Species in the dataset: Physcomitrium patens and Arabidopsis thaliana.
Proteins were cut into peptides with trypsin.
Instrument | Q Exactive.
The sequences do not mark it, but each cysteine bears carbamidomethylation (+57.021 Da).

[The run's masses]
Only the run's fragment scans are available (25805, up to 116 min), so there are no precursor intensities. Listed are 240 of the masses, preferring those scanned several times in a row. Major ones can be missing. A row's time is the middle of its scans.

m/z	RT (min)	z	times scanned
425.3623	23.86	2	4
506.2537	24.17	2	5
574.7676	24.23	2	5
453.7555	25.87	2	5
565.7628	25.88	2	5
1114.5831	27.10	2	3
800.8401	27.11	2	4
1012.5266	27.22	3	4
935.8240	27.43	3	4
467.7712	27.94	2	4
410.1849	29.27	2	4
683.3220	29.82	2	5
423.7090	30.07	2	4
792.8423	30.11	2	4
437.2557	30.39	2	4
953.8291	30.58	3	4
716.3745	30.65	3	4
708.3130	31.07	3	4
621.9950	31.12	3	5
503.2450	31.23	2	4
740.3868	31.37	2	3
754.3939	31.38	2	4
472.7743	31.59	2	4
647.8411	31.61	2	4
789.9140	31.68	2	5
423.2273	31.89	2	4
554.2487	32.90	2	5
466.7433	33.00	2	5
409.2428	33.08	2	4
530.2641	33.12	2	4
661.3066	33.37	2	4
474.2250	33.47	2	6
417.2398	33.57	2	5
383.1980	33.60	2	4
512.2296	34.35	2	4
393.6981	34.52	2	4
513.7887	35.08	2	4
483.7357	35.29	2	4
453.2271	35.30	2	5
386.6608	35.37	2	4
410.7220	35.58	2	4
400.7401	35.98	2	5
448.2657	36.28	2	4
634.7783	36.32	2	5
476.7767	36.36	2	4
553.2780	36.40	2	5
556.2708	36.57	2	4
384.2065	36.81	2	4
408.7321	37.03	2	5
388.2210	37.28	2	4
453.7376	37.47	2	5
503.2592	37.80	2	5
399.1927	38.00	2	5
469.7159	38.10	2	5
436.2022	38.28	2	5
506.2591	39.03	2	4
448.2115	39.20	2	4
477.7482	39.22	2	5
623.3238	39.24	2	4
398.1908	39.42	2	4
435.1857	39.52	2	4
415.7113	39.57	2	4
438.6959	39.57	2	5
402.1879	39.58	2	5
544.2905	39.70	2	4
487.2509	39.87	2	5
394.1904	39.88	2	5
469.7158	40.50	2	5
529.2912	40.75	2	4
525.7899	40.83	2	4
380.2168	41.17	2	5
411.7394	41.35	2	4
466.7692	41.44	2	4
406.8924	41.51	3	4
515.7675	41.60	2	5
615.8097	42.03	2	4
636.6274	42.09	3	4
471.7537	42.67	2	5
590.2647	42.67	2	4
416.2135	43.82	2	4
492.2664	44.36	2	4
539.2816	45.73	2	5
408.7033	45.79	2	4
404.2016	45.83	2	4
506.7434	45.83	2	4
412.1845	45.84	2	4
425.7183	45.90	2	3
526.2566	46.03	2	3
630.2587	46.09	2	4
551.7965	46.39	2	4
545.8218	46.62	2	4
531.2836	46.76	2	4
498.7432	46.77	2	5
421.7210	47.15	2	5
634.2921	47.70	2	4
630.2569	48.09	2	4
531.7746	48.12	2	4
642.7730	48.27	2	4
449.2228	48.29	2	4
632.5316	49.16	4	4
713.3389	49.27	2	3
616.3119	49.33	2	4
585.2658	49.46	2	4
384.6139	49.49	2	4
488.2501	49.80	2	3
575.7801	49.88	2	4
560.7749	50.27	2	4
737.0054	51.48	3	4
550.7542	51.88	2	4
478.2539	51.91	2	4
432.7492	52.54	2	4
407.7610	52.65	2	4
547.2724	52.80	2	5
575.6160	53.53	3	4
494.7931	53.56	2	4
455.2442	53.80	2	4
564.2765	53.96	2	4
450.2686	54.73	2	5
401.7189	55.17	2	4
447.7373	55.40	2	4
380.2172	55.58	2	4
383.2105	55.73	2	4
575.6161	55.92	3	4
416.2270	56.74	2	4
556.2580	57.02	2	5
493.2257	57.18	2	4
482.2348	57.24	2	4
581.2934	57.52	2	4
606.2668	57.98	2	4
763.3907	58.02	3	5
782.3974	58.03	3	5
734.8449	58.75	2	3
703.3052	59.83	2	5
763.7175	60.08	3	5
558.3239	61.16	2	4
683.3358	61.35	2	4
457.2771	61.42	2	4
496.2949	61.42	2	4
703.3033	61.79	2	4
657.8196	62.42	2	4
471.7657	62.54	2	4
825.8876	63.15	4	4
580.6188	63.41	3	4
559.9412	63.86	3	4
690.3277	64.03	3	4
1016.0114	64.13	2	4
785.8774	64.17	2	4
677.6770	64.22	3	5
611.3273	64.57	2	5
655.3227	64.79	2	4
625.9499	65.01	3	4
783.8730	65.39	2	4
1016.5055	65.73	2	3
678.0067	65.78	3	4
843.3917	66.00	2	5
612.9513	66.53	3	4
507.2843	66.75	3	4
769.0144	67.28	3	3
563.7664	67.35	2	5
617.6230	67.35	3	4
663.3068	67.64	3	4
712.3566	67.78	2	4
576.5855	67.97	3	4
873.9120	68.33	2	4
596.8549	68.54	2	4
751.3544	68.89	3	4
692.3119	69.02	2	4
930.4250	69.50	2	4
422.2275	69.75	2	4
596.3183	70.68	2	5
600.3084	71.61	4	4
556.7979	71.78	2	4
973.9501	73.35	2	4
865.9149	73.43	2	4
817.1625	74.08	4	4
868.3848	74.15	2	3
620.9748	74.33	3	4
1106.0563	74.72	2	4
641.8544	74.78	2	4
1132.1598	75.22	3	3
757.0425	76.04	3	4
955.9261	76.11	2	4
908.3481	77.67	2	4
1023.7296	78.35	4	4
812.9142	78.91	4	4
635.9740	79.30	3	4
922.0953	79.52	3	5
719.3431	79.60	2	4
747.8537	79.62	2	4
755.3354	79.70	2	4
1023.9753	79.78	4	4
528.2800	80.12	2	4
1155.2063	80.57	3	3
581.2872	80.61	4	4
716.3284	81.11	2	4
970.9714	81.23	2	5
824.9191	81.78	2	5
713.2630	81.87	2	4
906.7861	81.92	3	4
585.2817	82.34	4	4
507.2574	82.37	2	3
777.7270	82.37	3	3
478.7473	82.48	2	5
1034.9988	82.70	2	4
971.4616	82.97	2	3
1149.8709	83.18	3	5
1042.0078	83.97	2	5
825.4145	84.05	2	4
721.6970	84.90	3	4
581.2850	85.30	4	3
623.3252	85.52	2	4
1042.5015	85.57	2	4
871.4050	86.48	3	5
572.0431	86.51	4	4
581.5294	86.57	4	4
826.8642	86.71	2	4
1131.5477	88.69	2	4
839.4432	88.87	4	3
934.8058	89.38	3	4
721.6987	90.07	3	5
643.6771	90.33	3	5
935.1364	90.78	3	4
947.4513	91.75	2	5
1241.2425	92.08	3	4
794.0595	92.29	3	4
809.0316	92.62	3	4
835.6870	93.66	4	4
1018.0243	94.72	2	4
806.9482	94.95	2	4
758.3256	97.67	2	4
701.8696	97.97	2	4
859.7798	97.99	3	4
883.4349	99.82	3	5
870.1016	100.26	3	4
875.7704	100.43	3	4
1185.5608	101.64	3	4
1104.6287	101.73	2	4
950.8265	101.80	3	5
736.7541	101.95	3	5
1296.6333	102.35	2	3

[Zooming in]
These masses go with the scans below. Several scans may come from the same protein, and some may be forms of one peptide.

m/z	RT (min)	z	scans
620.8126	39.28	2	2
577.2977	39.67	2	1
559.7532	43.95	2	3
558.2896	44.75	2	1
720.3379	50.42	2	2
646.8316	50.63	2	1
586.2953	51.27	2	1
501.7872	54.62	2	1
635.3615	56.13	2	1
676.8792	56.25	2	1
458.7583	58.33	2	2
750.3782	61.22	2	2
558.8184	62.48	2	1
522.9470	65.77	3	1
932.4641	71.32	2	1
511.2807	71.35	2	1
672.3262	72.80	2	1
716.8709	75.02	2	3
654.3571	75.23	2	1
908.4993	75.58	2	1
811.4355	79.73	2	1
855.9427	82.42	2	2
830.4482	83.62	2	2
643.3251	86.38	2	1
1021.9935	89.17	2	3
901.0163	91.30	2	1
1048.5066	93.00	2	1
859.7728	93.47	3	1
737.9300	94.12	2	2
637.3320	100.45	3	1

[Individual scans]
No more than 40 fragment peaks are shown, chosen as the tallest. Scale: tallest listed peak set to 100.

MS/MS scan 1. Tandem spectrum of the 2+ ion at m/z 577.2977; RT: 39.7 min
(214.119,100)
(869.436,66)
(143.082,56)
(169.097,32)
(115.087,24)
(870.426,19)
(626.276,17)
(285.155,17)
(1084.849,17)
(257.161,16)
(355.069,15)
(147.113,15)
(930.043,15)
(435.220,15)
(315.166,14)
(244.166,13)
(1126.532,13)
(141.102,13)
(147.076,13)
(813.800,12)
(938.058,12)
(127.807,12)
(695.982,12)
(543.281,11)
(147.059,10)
Putative peptide: AAAAPDAAAEAPK - 90%
Fragment matches:
a2	115.087
internal AP-CO	141.102
b2	143.082
y1	147.113
internal AP	169.097
b3	214.119
y2	244.166
a4	257.161
b4	285.155
y9^2+	435.220
y9	869.436

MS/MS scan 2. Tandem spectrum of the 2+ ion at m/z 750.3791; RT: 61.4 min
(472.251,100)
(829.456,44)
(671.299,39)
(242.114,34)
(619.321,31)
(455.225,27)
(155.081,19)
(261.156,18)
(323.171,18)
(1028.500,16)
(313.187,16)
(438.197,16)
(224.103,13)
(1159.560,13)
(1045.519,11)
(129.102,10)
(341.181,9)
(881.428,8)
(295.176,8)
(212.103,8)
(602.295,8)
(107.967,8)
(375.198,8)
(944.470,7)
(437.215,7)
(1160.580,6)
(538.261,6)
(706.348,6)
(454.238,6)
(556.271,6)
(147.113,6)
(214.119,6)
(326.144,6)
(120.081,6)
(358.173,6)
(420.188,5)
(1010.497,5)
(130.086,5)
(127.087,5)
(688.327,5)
Putative peptide: PGSVNTDPIFPNNK - 99%
Fragment matches:
immonium F	120.081
a2	127.087
y1-H2O	129.102
y1-NH3	130.086
y1	147.113
b2	155.081
internal PN	212.103
a3	214.119
b3-H2O	224.103
b3	242.114
y2	261.156
a4	313.187
b4-H2O	323.171
internal PNN	326.144
b4	341.181
y3-NH3	358.173
y3	375.198
b5-H2O	437.215
b5-NH3	438.197
y4-H2O	454.238
b5	455.225
y4	472.251
b6-H2O	538.261
b6	556.271
y5-NH3	602.295
y5	619.321
b7	671.299
y7	829.456
b9	881.428
y8	944.470
b10-H2O	1010.497
b10	1028.500
y9	1045.519
y10	1159.560

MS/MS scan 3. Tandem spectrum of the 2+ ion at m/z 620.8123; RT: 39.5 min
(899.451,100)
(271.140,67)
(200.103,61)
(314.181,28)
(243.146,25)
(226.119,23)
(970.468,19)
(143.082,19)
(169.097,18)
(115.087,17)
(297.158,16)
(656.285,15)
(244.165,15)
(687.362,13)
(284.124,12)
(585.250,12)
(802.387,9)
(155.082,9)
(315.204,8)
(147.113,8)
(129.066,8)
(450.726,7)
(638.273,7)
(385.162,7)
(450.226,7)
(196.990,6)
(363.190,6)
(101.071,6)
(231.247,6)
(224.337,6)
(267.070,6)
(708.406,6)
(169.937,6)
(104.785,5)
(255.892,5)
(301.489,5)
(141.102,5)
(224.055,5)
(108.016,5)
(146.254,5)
Putative peptide: AAGAAPDATAEAPK - 99%
Fragment matches:
internal AG-CO	101.071
a2	115.087
internal AG	129.066
internal AP-CO	141.102
b2	143.082
y1	147.113
internal AP	169.097
b3	200.103
a4	243.146
y2	244.165
b4	271.140
internal APD	284.124
internal GAAP	297.158
y3	315.204
y9^2+	450.226
y9^2+ iso1	450.726
internal PDATAE	585.250
y7	687.362
y8	802.387
y9	899.451
y10	970.468

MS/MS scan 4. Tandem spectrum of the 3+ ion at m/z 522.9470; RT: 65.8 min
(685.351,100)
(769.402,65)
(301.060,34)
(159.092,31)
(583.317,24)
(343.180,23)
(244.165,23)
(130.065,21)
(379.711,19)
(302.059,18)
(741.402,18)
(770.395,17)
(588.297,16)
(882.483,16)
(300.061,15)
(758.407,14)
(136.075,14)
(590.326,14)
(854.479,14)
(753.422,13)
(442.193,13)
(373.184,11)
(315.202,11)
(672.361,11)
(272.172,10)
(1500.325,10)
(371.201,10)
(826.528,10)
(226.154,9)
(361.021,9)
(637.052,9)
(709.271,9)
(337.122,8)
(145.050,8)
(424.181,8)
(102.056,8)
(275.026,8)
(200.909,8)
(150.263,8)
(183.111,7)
Putative peptide: TDRPLWLPGSEAPK - 99%
Fragment matches:
immonium E	102.056
immonium W	159.092
y2-H2O	226.154
y2	244.165
y3	315.202
y7^2+	343.180
b3	373.184
internal PGSEA	442.193
b5	583.317
y6	588.297
y7	685.351
a6	741.402
b6	769.402
b7	882.483

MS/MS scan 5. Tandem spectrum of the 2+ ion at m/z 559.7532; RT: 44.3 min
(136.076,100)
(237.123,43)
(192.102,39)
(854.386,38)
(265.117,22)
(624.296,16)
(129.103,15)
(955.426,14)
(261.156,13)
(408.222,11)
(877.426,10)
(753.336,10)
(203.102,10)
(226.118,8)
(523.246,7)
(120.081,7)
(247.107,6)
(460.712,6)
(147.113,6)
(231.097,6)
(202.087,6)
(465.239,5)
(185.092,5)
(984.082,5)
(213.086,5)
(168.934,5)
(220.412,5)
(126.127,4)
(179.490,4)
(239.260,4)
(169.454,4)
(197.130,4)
Putative peptide: YTTETDFNK - 99%
Fragment matches:
immonium F	120.081
y1-H2O	129.103
immonium Y	136.076
y1	147.113
internal TT-H2O	185.092
internal TT	203.102
internal TE-H2O	213.086
internal TE	231.097
a2	237.123
b2-H2O	247.107
y2	261.156
b2	265.117
y3	408.222
y4	523.246
y5	624.296
y6	753.336
y7	854.386
y8	955.426

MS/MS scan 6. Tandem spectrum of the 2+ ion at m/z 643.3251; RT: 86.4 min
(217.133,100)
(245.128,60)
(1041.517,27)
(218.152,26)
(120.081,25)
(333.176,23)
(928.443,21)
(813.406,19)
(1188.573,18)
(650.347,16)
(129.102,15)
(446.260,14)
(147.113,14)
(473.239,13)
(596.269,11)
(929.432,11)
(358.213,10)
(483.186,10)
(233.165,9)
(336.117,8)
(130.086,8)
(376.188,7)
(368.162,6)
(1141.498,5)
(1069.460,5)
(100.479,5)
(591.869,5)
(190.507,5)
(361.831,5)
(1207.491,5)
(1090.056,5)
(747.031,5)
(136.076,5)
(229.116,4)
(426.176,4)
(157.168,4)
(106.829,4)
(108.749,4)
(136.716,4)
Putative peptide: PFLDYGFIDAK - 99%
Fragment matches:
immonium F	120.081
y1-H2O	129.102
y1-NH3	130.086
immonium Y	136.076
y1	147.113
a2	217.133
y2	218.152
internal LD	229.116
b2	245.128
y3	333.176
internal DYG	336.117
b3	358.213
internal YGF	368.162
internal FLD	376.188
y4	446.260
b4	473.239
internal DYGF	483.186
y6	650.347
y7	813.406
y8	928.443
y9	1041.517
y10	1188.573

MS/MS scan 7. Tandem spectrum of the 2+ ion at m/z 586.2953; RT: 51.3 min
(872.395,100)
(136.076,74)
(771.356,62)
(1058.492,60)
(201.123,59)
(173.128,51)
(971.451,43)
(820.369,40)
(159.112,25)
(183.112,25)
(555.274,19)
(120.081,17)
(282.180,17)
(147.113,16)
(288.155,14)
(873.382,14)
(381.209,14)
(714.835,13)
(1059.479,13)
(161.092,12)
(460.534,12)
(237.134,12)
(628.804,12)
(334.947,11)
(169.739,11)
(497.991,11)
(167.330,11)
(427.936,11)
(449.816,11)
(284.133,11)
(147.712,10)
Putative peptide: ISVTSESSFSK - 99%
Fragment matches:
immonium F	120.081
y1	147.113
a2	173.128
b2-H2O	183.112
b2	201.123
b3-H2O	282.180
internal SVT	288.155
y3	381.209
y5	555.274
y7	771.356
y8	872.395
y9	971.451
y10	1058.492

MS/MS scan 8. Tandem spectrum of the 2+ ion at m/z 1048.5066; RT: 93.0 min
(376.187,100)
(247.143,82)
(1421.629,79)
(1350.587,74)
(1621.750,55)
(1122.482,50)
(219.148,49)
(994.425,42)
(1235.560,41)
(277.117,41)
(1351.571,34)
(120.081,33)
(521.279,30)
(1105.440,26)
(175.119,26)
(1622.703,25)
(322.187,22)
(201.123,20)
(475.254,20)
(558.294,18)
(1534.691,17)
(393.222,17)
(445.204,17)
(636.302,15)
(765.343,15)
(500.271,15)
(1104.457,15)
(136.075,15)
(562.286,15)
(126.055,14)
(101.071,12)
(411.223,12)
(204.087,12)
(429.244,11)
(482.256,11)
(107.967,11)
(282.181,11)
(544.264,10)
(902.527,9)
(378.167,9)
Putative peptide: VFEVSLADLQNDEDQAFR - 90%
Fragment matches:
immonium Q	101.071
immonium F	120.081
y1	175.119
internal SL	201.123
a2	219.148
b2	247.143
internal FE	277.117
y2	322.187
b3	376.187
y3	393.222
b4	475.254
y4	521.279
b5	562.286
y5	636.302
y6	765.343
y8	994.425
y9-H2O	1104.457
y9-NH3	1105.440
y9	1122.482
y10	1235.560
y11	1350.587
y12	1421.629
y13	1534.691
y14	1621.750

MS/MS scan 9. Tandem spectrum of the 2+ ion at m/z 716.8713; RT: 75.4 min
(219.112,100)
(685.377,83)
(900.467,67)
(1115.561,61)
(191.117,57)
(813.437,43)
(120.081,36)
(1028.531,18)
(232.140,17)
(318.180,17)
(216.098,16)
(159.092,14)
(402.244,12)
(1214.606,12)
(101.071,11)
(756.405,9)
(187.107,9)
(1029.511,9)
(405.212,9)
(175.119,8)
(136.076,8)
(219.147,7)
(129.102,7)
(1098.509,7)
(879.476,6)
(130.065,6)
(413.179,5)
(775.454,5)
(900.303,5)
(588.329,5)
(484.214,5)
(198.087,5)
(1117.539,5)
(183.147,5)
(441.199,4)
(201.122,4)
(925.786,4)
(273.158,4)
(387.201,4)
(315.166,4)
Putative peptide: none found

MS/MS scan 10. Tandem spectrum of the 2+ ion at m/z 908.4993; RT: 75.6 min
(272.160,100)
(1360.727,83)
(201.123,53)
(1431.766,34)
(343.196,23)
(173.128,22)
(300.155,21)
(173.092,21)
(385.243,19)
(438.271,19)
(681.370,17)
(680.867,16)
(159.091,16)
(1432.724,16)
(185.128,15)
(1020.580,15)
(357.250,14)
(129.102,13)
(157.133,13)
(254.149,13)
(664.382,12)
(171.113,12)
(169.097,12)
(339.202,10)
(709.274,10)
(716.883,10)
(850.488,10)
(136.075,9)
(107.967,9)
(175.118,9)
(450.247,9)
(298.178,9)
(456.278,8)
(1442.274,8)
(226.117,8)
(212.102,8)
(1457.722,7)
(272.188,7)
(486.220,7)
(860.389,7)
Putative peptide: TVAIAPNEGLSVTLTTTK - 90%
Fragment matches:
y1-H2O	129.102
internal AI-CO	157.133
internal AP	169.097
internal VA	171.113
a2	173.128
internal AI	185.128
b2	201.123
internal PN	212.102
b3-H2O	254.149
b3	272.160
internal EGL	300.155
a4	357.250
b4	385.243
b5-H2O	438.271
b5	456.278
y6	664.382
y13^2+	680.867
y13^2+ iso1	681.370
y8	850.488
y13	1360.727
y14	1431.766

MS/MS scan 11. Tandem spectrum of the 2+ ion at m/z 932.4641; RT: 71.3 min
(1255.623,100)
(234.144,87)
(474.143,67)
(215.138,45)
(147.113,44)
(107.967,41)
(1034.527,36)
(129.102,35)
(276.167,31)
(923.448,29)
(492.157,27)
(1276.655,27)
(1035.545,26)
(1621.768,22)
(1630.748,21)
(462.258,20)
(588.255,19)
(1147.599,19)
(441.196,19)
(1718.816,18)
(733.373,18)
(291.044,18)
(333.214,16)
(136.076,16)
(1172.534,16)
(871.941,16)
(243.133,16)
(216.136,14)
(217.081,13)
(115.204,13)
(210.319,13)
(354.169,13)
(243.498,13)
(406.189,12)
Putative peptide: ELSEEELTSLRDEVSK - 99%
Fragment matches:
y1-H2O	129.102
y1	147.113
a2	215.138
y2-H2O	216.136
internal SE	217.081
y2	234.144
b2	243.133
y3	333.214
b4-H2O	441.196
y4	462.258
b5	588.255
y6	733.373
precursor-H2O^2+	923.448
y9	1034.527
y11	1276.655
y14	1621.768
b14	1630.748

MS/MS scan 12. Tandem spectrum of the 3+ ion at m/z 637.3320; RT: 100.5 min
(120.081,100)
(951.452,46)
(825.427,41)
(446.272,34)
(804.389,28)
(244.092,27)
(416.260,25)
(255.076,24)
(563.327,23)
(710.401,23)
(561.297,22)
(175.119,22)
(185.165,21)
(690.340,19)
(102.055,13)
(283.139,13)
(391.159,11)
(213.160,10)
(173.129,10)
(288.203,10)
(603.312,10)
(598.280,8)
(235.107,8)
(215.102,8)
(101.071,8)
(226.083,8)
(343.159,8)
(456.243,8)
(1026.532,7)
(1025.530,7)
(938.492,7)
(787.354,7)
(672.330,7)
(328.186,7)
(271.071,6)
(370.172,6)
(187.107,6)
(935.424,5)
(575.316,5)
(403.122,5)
Putative peptide: LVDQFPGQSIDFFGALR - 99%
Fragment matches:
immonium Q	101.071
immonium F	120.081
y1	175.119
a2	185.165
internal VD-CO	187.107
b2	213.160
internal VD	215.102
internal DQ	244.092
internal PGQ	283.139
y2	288.203
b3	328.186
internal VDQ	343.159
internal PGQS	370.172
internal DQF	391.159
y4	416.260
b4	456.243
y5	563.327
a5	575.316
internal PGQSID	598.280
b5	603.312
y6	710.401
y7	825.427
y9	1025.530
y9 iso1	1026.532

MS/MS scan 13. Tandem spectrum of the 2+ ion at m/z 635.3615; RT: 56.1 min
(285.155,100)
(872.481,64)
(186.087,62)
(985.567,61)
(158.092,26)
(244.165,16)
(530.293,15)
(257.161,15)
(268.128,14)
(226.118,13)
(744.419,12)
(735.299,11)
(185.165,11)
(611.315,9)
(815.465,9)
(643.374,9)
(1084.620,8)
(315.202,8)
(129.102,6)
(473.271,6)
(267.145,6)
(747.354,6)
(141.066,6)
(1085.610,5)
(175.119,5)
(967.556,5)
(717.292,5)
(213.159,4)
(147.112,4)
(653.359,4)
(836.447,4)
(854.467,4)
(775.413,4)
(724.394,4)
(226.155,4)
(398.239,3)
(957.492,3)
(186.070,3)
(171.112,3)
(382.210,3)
Putative peptide: NAVIGATIGGTAPK - 99%
Fragment matches:
y1-H2O	129.102
y1	147.112
a2	158.092
internal AV	171.112
internal VI-CO	185.165
b2	186.087
internal VI	213.159
y2-H2O	226.155
y2	244.165
a3	257.161
b3-H2O	267.145
b3-NH3	268.128
b3	285.155
y3	315.202
b4	398.239
y5	473.271
y6	530.293
y7	643.374
y8	744.419
y9	815.465
b10	854.467
y10	872.481
y11-H2O	967.556
y11	985.567
y12	1084.620

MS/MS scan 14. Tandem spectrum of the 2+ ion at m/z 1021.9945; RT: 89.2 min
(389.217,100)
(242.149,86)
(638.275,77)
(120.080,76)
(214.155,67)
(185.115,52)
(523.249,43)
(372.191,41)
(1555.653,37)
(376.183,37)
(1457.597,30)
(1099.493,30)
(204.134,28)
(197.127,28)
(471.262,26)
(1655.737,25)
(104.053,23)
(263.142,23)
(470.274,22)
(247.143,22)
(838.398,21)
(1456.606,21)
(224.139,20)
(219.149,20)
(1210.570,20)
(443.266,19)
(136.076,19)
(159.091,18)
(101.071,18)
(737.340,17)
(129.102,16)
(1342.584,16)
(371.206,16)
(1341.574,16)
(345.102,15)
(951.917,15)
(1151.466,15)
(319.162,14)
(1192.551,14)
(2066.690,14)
Putative peptide: QLFVVDNQFNTVDFGDGK - 98%
Fragment matches:
a1	101.071
immonium F	120.080
y1-H2O	129.102
y2	204.134
a2	214.155
internal FV-CO	219.149
b2-H2O	224.139
b2	242.149
internal FV	247.143
y3	319.162
b3-H2O	371.206
b3-NH3	372.191
y4	376.183
b3	389.217
b4-H2O	470.274
b4-NH3	471.262
y5	523.249
y6	638.275
y7	737.340
y8	838.398
y10	1099.493
y13	1456.606

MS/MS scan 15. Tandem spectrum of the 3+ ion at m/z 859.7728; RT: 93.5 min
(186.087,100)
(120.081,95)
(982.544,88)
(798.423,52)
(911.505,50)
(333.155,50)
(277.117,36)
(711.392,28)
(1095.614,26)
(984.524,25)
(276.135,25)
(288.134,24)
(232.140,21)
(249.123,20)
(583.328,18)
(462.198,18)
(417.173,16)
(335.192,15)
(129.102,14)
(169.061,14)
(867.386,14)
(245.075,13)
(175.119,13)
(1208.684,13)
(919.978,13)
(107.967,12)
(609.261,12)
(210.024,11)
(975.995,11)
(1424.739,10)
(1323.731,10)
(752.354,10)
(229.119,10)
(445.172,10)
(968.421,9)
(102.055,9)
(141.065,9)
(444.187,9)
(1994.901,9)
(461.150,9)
Putative peptide: ANFEFQGLDETDLIALSGAHTIGR at M+2 - 98%
Fragment matches:
immonium E	102.055
immonium F	120.081
b2-NH3	169.061
y1	175.119
b2	186.087
internal LD	229.119
y2	232.140
internal DE	245.075
internal FE-CO	249.123
internal FQ	276.135
internal FE	277.117
b3	333.155
b4-H2O	444.187
b4-NH3	445.172
internal DETD	461.150
b4	462.198
y5	583.328
b5	609.261
y7	711.392
y8	798.423
y9	911.505
y18^2+	919.978
y10	982.544
y11	1095.614
y13	1323.731

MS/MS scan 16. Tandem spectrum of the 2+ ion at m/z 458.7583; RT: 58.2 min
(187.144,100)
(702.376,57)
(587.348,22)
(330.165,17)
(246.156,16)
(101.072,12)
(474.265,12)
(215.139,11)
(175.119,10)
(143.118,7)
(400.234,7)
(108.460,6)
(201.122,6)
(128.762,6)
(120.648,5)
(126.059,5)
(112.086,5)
Putative peptide: TLDLVEAR - 90%; or LTDIIDAR - 10%
More than one sequence is compatible with the scan.
Fragment matches under the best match:
immonium R-NH3	112.086
y1	175.119
a2	187.144
b2	215.139
y2	246.156
b3	330.165
y4	474.265
y5	587.348
y6	702.376

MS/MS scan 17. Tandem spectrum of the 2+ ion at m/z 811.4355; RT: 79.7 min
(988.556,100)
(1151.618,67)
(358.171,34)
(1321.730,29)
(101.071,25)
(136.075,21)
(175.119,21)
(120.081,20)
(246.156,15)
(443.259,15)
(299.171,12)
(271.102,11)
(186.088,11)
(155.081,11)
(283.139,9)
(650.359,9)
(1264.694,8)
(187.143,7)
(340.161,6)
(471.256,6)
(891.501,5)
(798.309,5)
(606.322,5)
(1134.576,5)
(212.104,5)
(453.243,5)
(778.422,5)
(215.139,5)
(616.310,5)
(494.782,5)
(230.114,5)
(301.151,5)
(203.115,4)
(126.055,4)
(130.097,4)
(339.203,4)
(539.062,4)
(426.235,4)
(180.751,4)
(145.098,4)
Putative peptide: ATQGIYPLQNTFIR - 99%
Fragment matches:
immonium Q	101.071
immonium F	120.081
immonium Y	136.075
a2	145.098
b2-H2O	155.081
y1	175.119
internal QG	186.088
internal TQ-H2O	212.104
internal TQ	230.114
b3-H2O	283.139
internal QGI	299.171
b3	301.151
internal PLQ	339.203
b4-H2O	340.161
b4	358.171
a5	443.259
b5-H2O	453.243
b5	471.256
y8^2+	494.782
b6-H2O	616.310
y5	650.359
y6	778.422
y7	891.501
y8	988.556
y9	1151.618
y10	1264.694
y11	1321.730

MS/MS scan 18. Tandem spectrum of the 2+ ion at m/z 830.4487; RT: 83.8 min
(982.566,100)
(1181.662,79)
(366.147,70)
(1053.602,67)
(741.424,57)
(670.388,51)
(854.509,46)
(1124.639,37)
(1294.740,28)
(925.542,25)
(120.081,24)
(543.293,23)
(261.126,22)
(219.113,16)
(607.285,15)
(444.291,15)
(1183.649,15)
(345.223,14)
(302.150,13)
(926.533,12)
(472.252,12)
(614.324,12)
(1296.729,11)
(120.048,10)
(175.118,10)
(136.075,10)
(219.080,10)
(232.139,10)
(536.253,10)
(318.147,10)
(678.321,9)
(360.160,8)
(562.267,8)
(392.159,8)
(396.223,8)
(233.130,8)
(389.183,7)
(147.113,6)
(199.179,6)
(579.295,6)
Putative peptide: FAM(+15.99)LGAAGAIAPEVLGR - 99%
Fragment matches:
immonium F	120.081
y1	175.118
internal AM(+15.99)	219.080
b2	219.113
y2	232.139
internal M(+15.99)L-CO	233.130
internal M(+15.99)L	261.126
b3-CH4SO	302.150
internal M(+15.99)LG	318.147
y3	345.223
b3	366.147
internal AM(+15.99)LG	389.183
y4	444.291
b5-CH4SO	472.252
b5	536.253
b6-CH4SO	543.293
a6	579.295
b6	607.285
b7-CH4SO	614.324
y6	670.388
b7	678.321
y7	741.424
y8	854.509
y9	925.542
y10	982.566
y11	1053.602
y12	1124.639
y13	1181.662
y14	1294.740

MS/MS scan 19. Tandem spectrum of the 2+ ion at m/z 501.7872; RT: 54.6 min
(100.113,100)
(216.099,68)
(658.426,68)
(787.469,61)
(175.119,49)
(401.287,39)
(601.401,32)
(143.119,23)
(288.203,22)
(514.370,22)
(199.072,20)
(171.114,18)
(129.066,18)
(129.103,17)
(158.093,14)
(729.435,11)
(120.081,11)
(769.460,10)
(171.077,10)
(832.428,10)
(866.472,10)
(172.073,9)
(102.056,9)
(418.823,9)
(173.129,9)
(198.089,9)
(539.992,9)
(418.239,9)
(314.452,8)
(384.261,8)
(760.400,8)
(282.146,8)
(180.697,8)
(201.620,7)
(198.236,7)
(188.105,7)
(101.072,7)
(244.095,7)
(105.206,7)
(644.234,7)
Putative peptide: TNEGSILIR - 90%
Fragment matches:
immonium E	102.056
y1-NH3	158.093
y1	175.119
a2	188.105
b2-H2O	198.089
b2-NH3	199.072
b2	216.099
internal NE	244.095
y2	288.203
y3-NH3	384.261
y3	401.287
y4	514.370
y5	601.401
y6	658.426
y7-H2O	769.460
y7	787.469

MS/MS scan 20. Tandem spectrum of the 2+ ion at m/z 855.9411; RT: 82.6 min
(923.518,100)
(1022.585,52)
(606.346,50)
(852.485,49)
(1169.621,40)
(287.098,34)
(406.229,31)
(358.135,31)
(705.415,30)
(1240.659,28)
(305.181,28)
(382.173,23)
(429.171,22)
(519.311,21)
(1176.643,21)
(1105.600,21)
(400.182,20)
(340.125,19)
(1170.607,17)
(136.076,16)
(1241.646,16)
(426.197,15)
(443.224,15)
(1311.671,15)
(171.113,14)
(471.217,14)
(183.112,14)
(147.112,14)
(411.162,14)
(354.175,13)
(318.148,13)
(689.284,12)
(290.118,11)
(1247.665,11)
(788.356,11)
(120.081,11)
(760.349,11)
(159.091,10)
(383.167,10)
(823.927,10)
Putative peptide: IGGGDAAM(+15.99)VAFVSLTGTK - 99%
Fragment matches:
immonium F	120.081
y1	147.112
b2	171.113
internal GGGD	287.098
internal AAM(+15.99)	290.118
y3	305.181
internal AM(+15.99)V	318.148
b5-H2O	382.173
b5	400.182
y4	406.229
a6	443.224
b6	471.217
y5	519.311
y6	606.346
b8	689.284
y7	705.415
b9	788.356
y8	852.485
y9	923.518
y10	1022.585
y11	1169.621
y12	1240.659
b14-CH4SO	1241.646

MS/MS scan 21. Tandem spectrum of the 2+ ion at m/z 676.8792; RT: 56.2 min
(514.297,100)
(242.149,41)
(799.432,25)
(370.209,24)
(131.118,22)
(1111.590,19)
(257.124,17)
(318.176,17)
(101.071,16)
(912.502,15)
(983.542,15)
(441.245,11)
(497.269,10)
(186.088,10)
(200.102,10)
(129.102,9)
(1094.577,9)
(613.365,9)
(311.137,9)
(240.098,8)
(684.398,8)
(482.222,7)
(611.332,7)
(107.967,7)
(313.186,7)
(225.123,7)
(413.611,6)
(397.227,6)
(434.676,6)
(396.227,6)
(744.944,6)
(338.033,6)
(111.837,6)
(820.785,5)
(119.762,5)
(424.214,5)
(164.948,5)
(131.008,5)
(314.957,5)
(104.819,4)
Putative peptide: IQQAIDAVPVGNK - 99%
Fragment matches:
immonium Q	101.071
y1-H2O	129.102
internal QA	200.102
b2-NH3	225.123
b2	242.149
internal QQ	257.124
internal QAI	313.186
y3	318.176
b3	370.209
b4-NH3	424.214
b4	441.245
y5-NH3	497.269
y5	514.297
y12-H2O^2+	611.332
y6	613.365
y7	684.398
y8	799.432
y9	912.502
y10	983.542
y11-NH3	1094.577
y11	1111.590

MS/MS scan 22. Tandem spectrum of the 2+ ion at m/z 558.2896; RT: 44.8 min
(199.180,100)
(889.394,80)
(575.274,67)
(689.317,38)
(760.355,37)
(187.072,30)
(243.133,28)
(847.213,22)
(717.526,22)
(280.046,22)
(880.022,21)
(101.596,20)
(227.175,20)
Putative peptide: LLEANPESSR - 90%
Fragment matches:
a2	199.180
b2	227.175
internal LE	243.133
y5	575.274
y6	689.317
y7	760.355
y8	889.394

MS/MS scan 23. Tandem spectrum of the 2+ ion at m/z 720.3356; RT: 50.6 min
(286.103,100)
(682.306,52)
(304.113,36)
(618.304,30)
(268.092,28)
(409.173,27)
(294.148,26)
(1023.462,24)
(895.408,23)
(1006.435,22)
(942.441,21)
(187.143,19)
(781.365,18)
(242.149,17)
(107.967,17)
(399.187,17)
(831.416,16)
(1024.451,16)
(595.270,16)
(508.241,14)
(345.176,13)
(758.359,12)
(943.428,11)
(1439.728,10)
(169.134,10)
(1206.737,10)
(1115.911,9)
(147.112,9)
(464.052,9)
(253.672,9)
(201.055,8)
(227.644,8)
Putative peptide: DSTIQNVSSVDM(+15.99)K - 99%
Fragment matches:
y1	147.112
internal IQ	242.149
b3-H2O	286.103
y2	294.148
b3	304.113
y3-CH4SO	345.176
b4-H2O	399.187
y3	409.173
y4	508.241
y5	595.270
y6-CH4SO	618.304
y6	682.306
b7	758.359
y7	781.365
y8-CH4SO	831.416
y8	895.408
y9-NH3	1006.435
y9	1023.462

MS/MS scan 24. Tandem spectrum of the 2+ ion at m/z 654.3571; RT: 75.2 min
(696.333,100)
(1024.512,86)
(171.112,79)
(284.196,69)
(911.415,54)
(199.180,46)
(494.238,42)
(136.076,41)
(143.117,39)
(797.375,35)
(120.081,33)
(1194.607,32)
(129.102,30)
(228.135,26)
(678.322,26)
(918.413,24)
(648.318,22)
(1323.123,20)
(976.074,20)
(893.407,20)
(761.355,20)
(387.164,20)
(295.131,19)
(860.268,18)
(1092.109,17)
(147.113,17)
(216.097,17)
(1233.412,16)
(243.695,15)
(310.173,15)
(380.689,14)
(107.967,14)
Putative peptide: IGILNTPSW(+15.99)YK - 60%; or IGILNTP(+15.99)SWYK - 10%
Same sequence; the site is what is uncertain.
Fragment matches under the best match:
y1-H2O	129.102
immonium Y	136.076
a2	143.117
y1	147.113
b2	171.112
internal NT	216.097
internal LN	228.135
b3	284.196
y2	310.173
internal PSW(+15.99)	387.164
y3-H2O	494.238
y5-H2O	678.322
y5	696.333
y6	797.375
y7-H2O	893.407
y7	911.415
y8	1024.512
y10	1194.607

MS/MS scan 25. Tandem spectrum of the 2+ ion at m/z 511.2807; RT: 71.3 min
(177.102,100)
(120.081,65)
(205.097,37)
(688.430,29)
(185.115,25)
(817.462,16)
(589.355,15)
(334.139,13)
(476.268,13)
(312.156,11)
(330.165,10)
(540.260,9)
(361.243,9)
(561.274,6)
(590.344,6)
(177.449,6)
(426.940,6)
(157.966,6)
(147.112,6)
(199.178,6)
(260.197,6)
Putative peptide: GFEVIDTIK - 99%
Fragment matches:
immonium F	120.081
y1	147.112
a2	177.102
b2	205.097
y2	260.197
internal IDT-H2O	312.156
internal IDT	330.165
b3	334.139
y3	361.243
y4	476.268
y5	589.355
y6	688.430
y7	817.462

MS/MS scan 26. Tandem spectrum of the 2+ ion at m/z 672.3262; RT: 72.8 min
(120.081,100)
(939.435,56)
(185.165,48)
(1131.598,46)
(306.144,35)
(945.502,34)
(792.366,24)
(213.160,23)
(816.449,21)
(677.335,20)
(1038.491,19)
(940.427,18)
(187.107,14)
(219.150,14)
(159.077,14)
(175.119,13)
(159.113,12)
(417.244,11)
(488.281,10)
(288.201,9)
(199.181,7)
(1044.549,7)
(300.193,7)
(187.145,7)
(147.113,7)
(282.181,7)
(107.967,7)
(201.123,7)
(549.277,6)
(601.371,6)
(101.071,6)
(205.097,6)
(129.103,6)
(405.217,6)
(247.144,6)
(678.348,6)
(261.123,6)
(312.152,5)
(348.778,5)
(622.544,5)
Putative peptide: TGFVFDQCTIR - 99%
Fragment matches:
immonium Q	101.071
immonium F	120.081
b2	159.077
y1	175.119
internal GF	205.097
internal FV-CO	219.150
internal FV	247.144
y2	288.201
b3	306.144
b4	405.217
y4	549.277
y5	677.335
y6	792.366
y7	939.435
y8	1038.491

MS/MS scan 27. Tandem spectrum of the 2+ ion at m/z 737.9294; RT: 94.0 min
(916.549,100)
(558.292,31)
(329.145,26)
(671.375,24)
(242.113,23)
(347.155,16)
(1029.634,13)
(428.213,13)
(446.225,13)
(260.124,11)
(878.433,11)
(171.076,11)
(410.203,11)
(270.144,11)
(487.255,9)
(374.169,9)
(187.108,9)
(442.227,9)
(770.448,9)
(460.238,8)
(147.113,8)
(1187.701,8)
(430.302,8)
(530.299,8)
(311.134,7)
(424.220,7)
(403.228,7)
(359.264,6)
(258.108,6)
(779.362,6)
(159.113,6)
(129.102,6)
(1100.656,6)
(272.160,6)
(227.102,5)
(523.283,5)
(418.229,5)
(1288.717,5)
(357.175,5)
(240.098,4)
Putative peptide: VSTSAIPEFLAIVK - 99%
Fragment matches:
y1-H2O	129.102
y1	147.113
a2	159.113
b2	187.108
internal PE	227.102
internal TSA-H2O	242.113
internal TSA	260.124
b3-H2O	270.144
internal SAI	272.160
internal STSA	347.155
b4-H2O	357.175
y3	359.264
internal PEF	374.169
a5	418.229
b5-H2O	428.213
y4	430.302
b5	446.225
internal IPEF	487.255
internal PEFLA	558.292
internal PEFLAI	671.375
y8	916.549
y9	1029.634
y11	1187.701

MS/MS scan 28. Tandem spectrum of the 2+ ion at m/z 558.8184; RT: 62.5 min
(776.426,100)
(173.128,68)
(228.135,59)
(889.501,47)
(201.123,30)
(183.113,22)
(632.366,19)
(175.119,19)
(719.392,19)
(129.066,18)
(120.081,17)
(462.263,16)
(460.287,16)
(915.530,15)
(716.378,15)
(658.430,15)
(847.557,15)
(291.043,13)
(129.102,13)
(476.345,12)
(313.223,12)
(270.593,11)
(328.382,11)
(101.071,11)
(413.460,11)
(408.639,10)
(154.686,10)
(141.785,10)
Putative peptide: AGVLGSAVSISR - 90%
Fragment matches:
a2	101.071
b2	129.066
internal SI-CO	173.128
y1	175.119
internal SI-H2O	183.113
internal SI	201.123
b3	228.135
y4	462.263
y6	632.366
y7	719.392
y8	776.426
y9	889.501

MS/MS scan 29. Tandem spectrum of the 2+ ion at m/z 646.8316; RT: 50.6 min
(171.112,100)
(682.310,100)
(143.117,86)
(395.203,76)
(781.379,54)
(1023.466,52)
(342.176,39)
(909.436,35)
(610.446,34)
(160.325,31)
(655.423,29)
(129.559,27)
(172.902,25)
Putative peptide: AVVNQVATN(+0.98)GYR - 98%
Fragment matches:
a2	143.117
b2	171.112
internal VNQ	342.176
y3	395.203
y6	682.310
y7	781.379
y8	909.436
y9	1023.466

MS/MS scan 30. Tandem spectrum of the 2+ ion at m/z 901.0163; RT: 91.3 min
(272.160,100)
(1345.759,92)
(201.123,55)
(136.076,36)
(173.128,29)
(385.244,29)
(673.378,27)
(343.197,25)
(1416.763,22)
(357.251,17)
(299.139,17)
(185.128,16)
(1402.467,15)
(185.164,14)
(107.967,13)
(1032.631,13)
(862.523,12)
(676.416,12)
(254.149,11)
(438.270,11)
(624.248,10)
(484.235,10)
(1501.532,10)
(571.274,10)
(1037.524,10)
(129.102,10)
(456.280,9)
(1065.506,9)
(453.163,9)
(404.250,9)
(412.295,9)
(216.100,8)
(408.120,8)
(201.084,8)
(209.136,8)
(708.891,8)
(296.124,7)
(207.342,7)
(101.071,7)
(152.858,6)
Putative peptide: TVAIAPSEGLSVLLTTTK - 90%
Fragment matches:
y1-H2O	129.102
a2	173.128
internal AI	185.128
b2	201.123
b3-H2O	254.149
b3	272.160
a4	357.251
b4	385.244
b5-H2O	438.270
b5	456.280
internal PSEGLS	571.274
y13^2+	673.378
y6	676.416
y14^2+	708.891
y8	862.523
y10	1032.631
y13	1345.759

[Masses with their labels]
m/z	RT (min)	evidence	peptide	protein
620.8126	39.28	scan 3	AAGAAPDATAEAPK	Photosystem I reaction center subunit II, chloroplastic (A9REG3)
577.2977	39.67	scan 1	AAAAPDAAAEAPK	a variant or close relative of Photosystem I reaction center subunit II, chloroplastic (A9REG3)
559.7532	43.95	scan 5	YTTETDFNK	Uncharacterized protein (A9RCL2)
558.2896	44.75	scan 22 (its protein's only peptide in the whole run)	LLEANPESSR	Uncharacterized protein (A0A2K1JH07) (rests on one peptide)
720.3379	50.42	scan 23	DSTIQNVSSVDM(+15.99)K	Uncharacterized protein (A0A7I4C0V9)
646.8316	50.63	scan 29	AVVNQVATN(+0.98)GYR	Ribosomal eL28/Mak16 domain-containing protein (A0A2K1JH76)
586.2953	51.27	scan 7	ISVTSESSFSK	Large ribosomal subunit protein eL22 (A0A2K1JSX2)
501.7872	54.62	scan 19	TNEGSILIR	Uncharacterized protein (A0A7I4BZP8)
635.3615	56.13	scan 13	NAVIGATIGGTAPK	Uncharacterized protein (A0A2K1JXR7)
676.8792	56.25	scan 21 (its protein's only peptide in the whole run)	IQQAIDAVPVGNK	pectinesterase (A0A2K1IXQ5) (rests on one peptide)
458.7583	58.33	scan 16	TLDLVEAR	Uncharacterized protein (A0A7I4C0V9)
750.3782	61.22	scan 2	PGSVNTDPIFPNNK	Chlorophyll a-b binding protein, chloroplastic (A0A2K1K0D5)
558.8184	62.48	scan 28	AGVLGSAVSISR	a variant or close relative of Large ribosomal subunit protein eL22 (A0A2K1JSX2)
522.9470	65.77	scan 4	TDRPLWLPGSEAPK	Chlorophyll a-b binding protein, chloroplastic (A0A2K1K0D5)
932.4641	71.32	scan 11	ELSEEELTSLRDEVSK	Uncharacterized protein (A0A2K1JCW8)
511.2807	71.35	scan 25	GFEVIDTIK	Peroxidase (A9TSH7)
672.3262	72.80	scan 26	TGFVFDQCTIR	pme1
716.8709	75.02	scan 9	unknown	-
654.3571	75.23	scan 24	IGILNTPSW(+15.99)YK (uncertain)	Chlorophyll a-b binding protein, chloroplastic (A0A2K1K0D5), if the peptide is right
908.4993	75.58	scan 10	TVAIAPNEGLSVTLTTTK	Ribosomal eL28/Mak16 domain-containing protein (A0A2K1J3W5)
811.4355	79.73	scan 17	ATQGIYPLQNTFIR	Small ribosomal subunit protein eS1 (A0A2K1KNE0)
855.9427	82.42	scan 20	IGGGDAAM(+15.99)VAFVSLTGTK	Uncharacterized protein (A0A2K1JXR7)
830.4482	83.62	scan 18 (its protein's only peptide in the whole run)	FAM(+15.99)LGAAGAIAPEVLGR	Chlorophyll a-b binding protein, chloroplastic (A0A2K1IB10) (rests on one peptide)
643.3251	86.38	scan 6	PFLDYGFIDAK	pme1
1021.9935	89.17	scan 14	QLFVVDNQFNTVDFGDGK	Uncharacterized protein (A0A7I4C0V9)
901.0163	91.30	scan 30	TVAIAPSEGLSVLLTTTK	Ribosomal eL28/Mak16 domain-containing protein (A0A2K1JH76)
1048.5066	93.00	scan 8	VFEVSLADLQNDEDQAFR	Small ribosomal subunit protein eS1 (A0A2K1KNE0)
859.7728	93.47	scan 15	ANFEFQGLDETDLIALSGAHTIGR at M+2	Peroxidase (A9TSH7)
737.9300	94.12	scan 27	VSTSAIPEFLAIVK	Uncharacterized protein (A0A2K1JXR7)
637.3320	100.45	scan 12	LVDQFPGQSIDFFGALR	RCA

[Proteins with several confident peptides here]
- Scans 1 and 3: 2 peptides of Photosystem I reaction center subunit II, chloroplastic (LOC112293225, A9REG3) or of its close relatives.
- Scans 2 and 4: 2 peptides of Chlorophyll a-b binding protein, chloroplastic (LOC112287541, A0A2K1K0D5). These scans cover residues 63-76 and 175-188 of its 289 residues. Scan 24 may belong here too.
- Scans 6 and 26: 2 peptides of Pectinesterase (pme1, A9TIA5). These scans cover residues 269-279 and 355-365 of its 371 residues.
- Scans 7 and 28: 2 peptides of Large ribosomal subunit protein eL22 (LOC112288714, A0A2K1JSX2) or of its close relatives.
- Scans 8 and 17: 2 peptides of Small ribosomal subunit protein eS1 (LOC112281301, A0A2K1KNE0). These scans cover residues 65-82 and 200-213 of its 263 residues.
- Scans 13, 20 and 27: 3 peptides of Uncharacterized protein (LOC112288087, A0A2K1JXR7). These scans cover residues 124-137, 140-157 and 307-320 of its 342 residues.
- Scans 14, 16 and 23: 3 peptides of Uncharacterized protein (A0A7I4C0V9). These scans cover residues 27-39, 81-98 and 102-109 of its 141 residues.
- Scans 15 and 25: 2 peptides of Peroxidase (LOC112277786, A9TSH7). These scans cover residues 103-111 and 178-201 of its 336 residues.
- Scans 29 and 30: 2 peptides of Ribosomal eL28/Mak16 domain-containing protein (LOC112290979, A0A2K1JH76). These scans cover residues 93-110 and 136-147 of its 185 residues.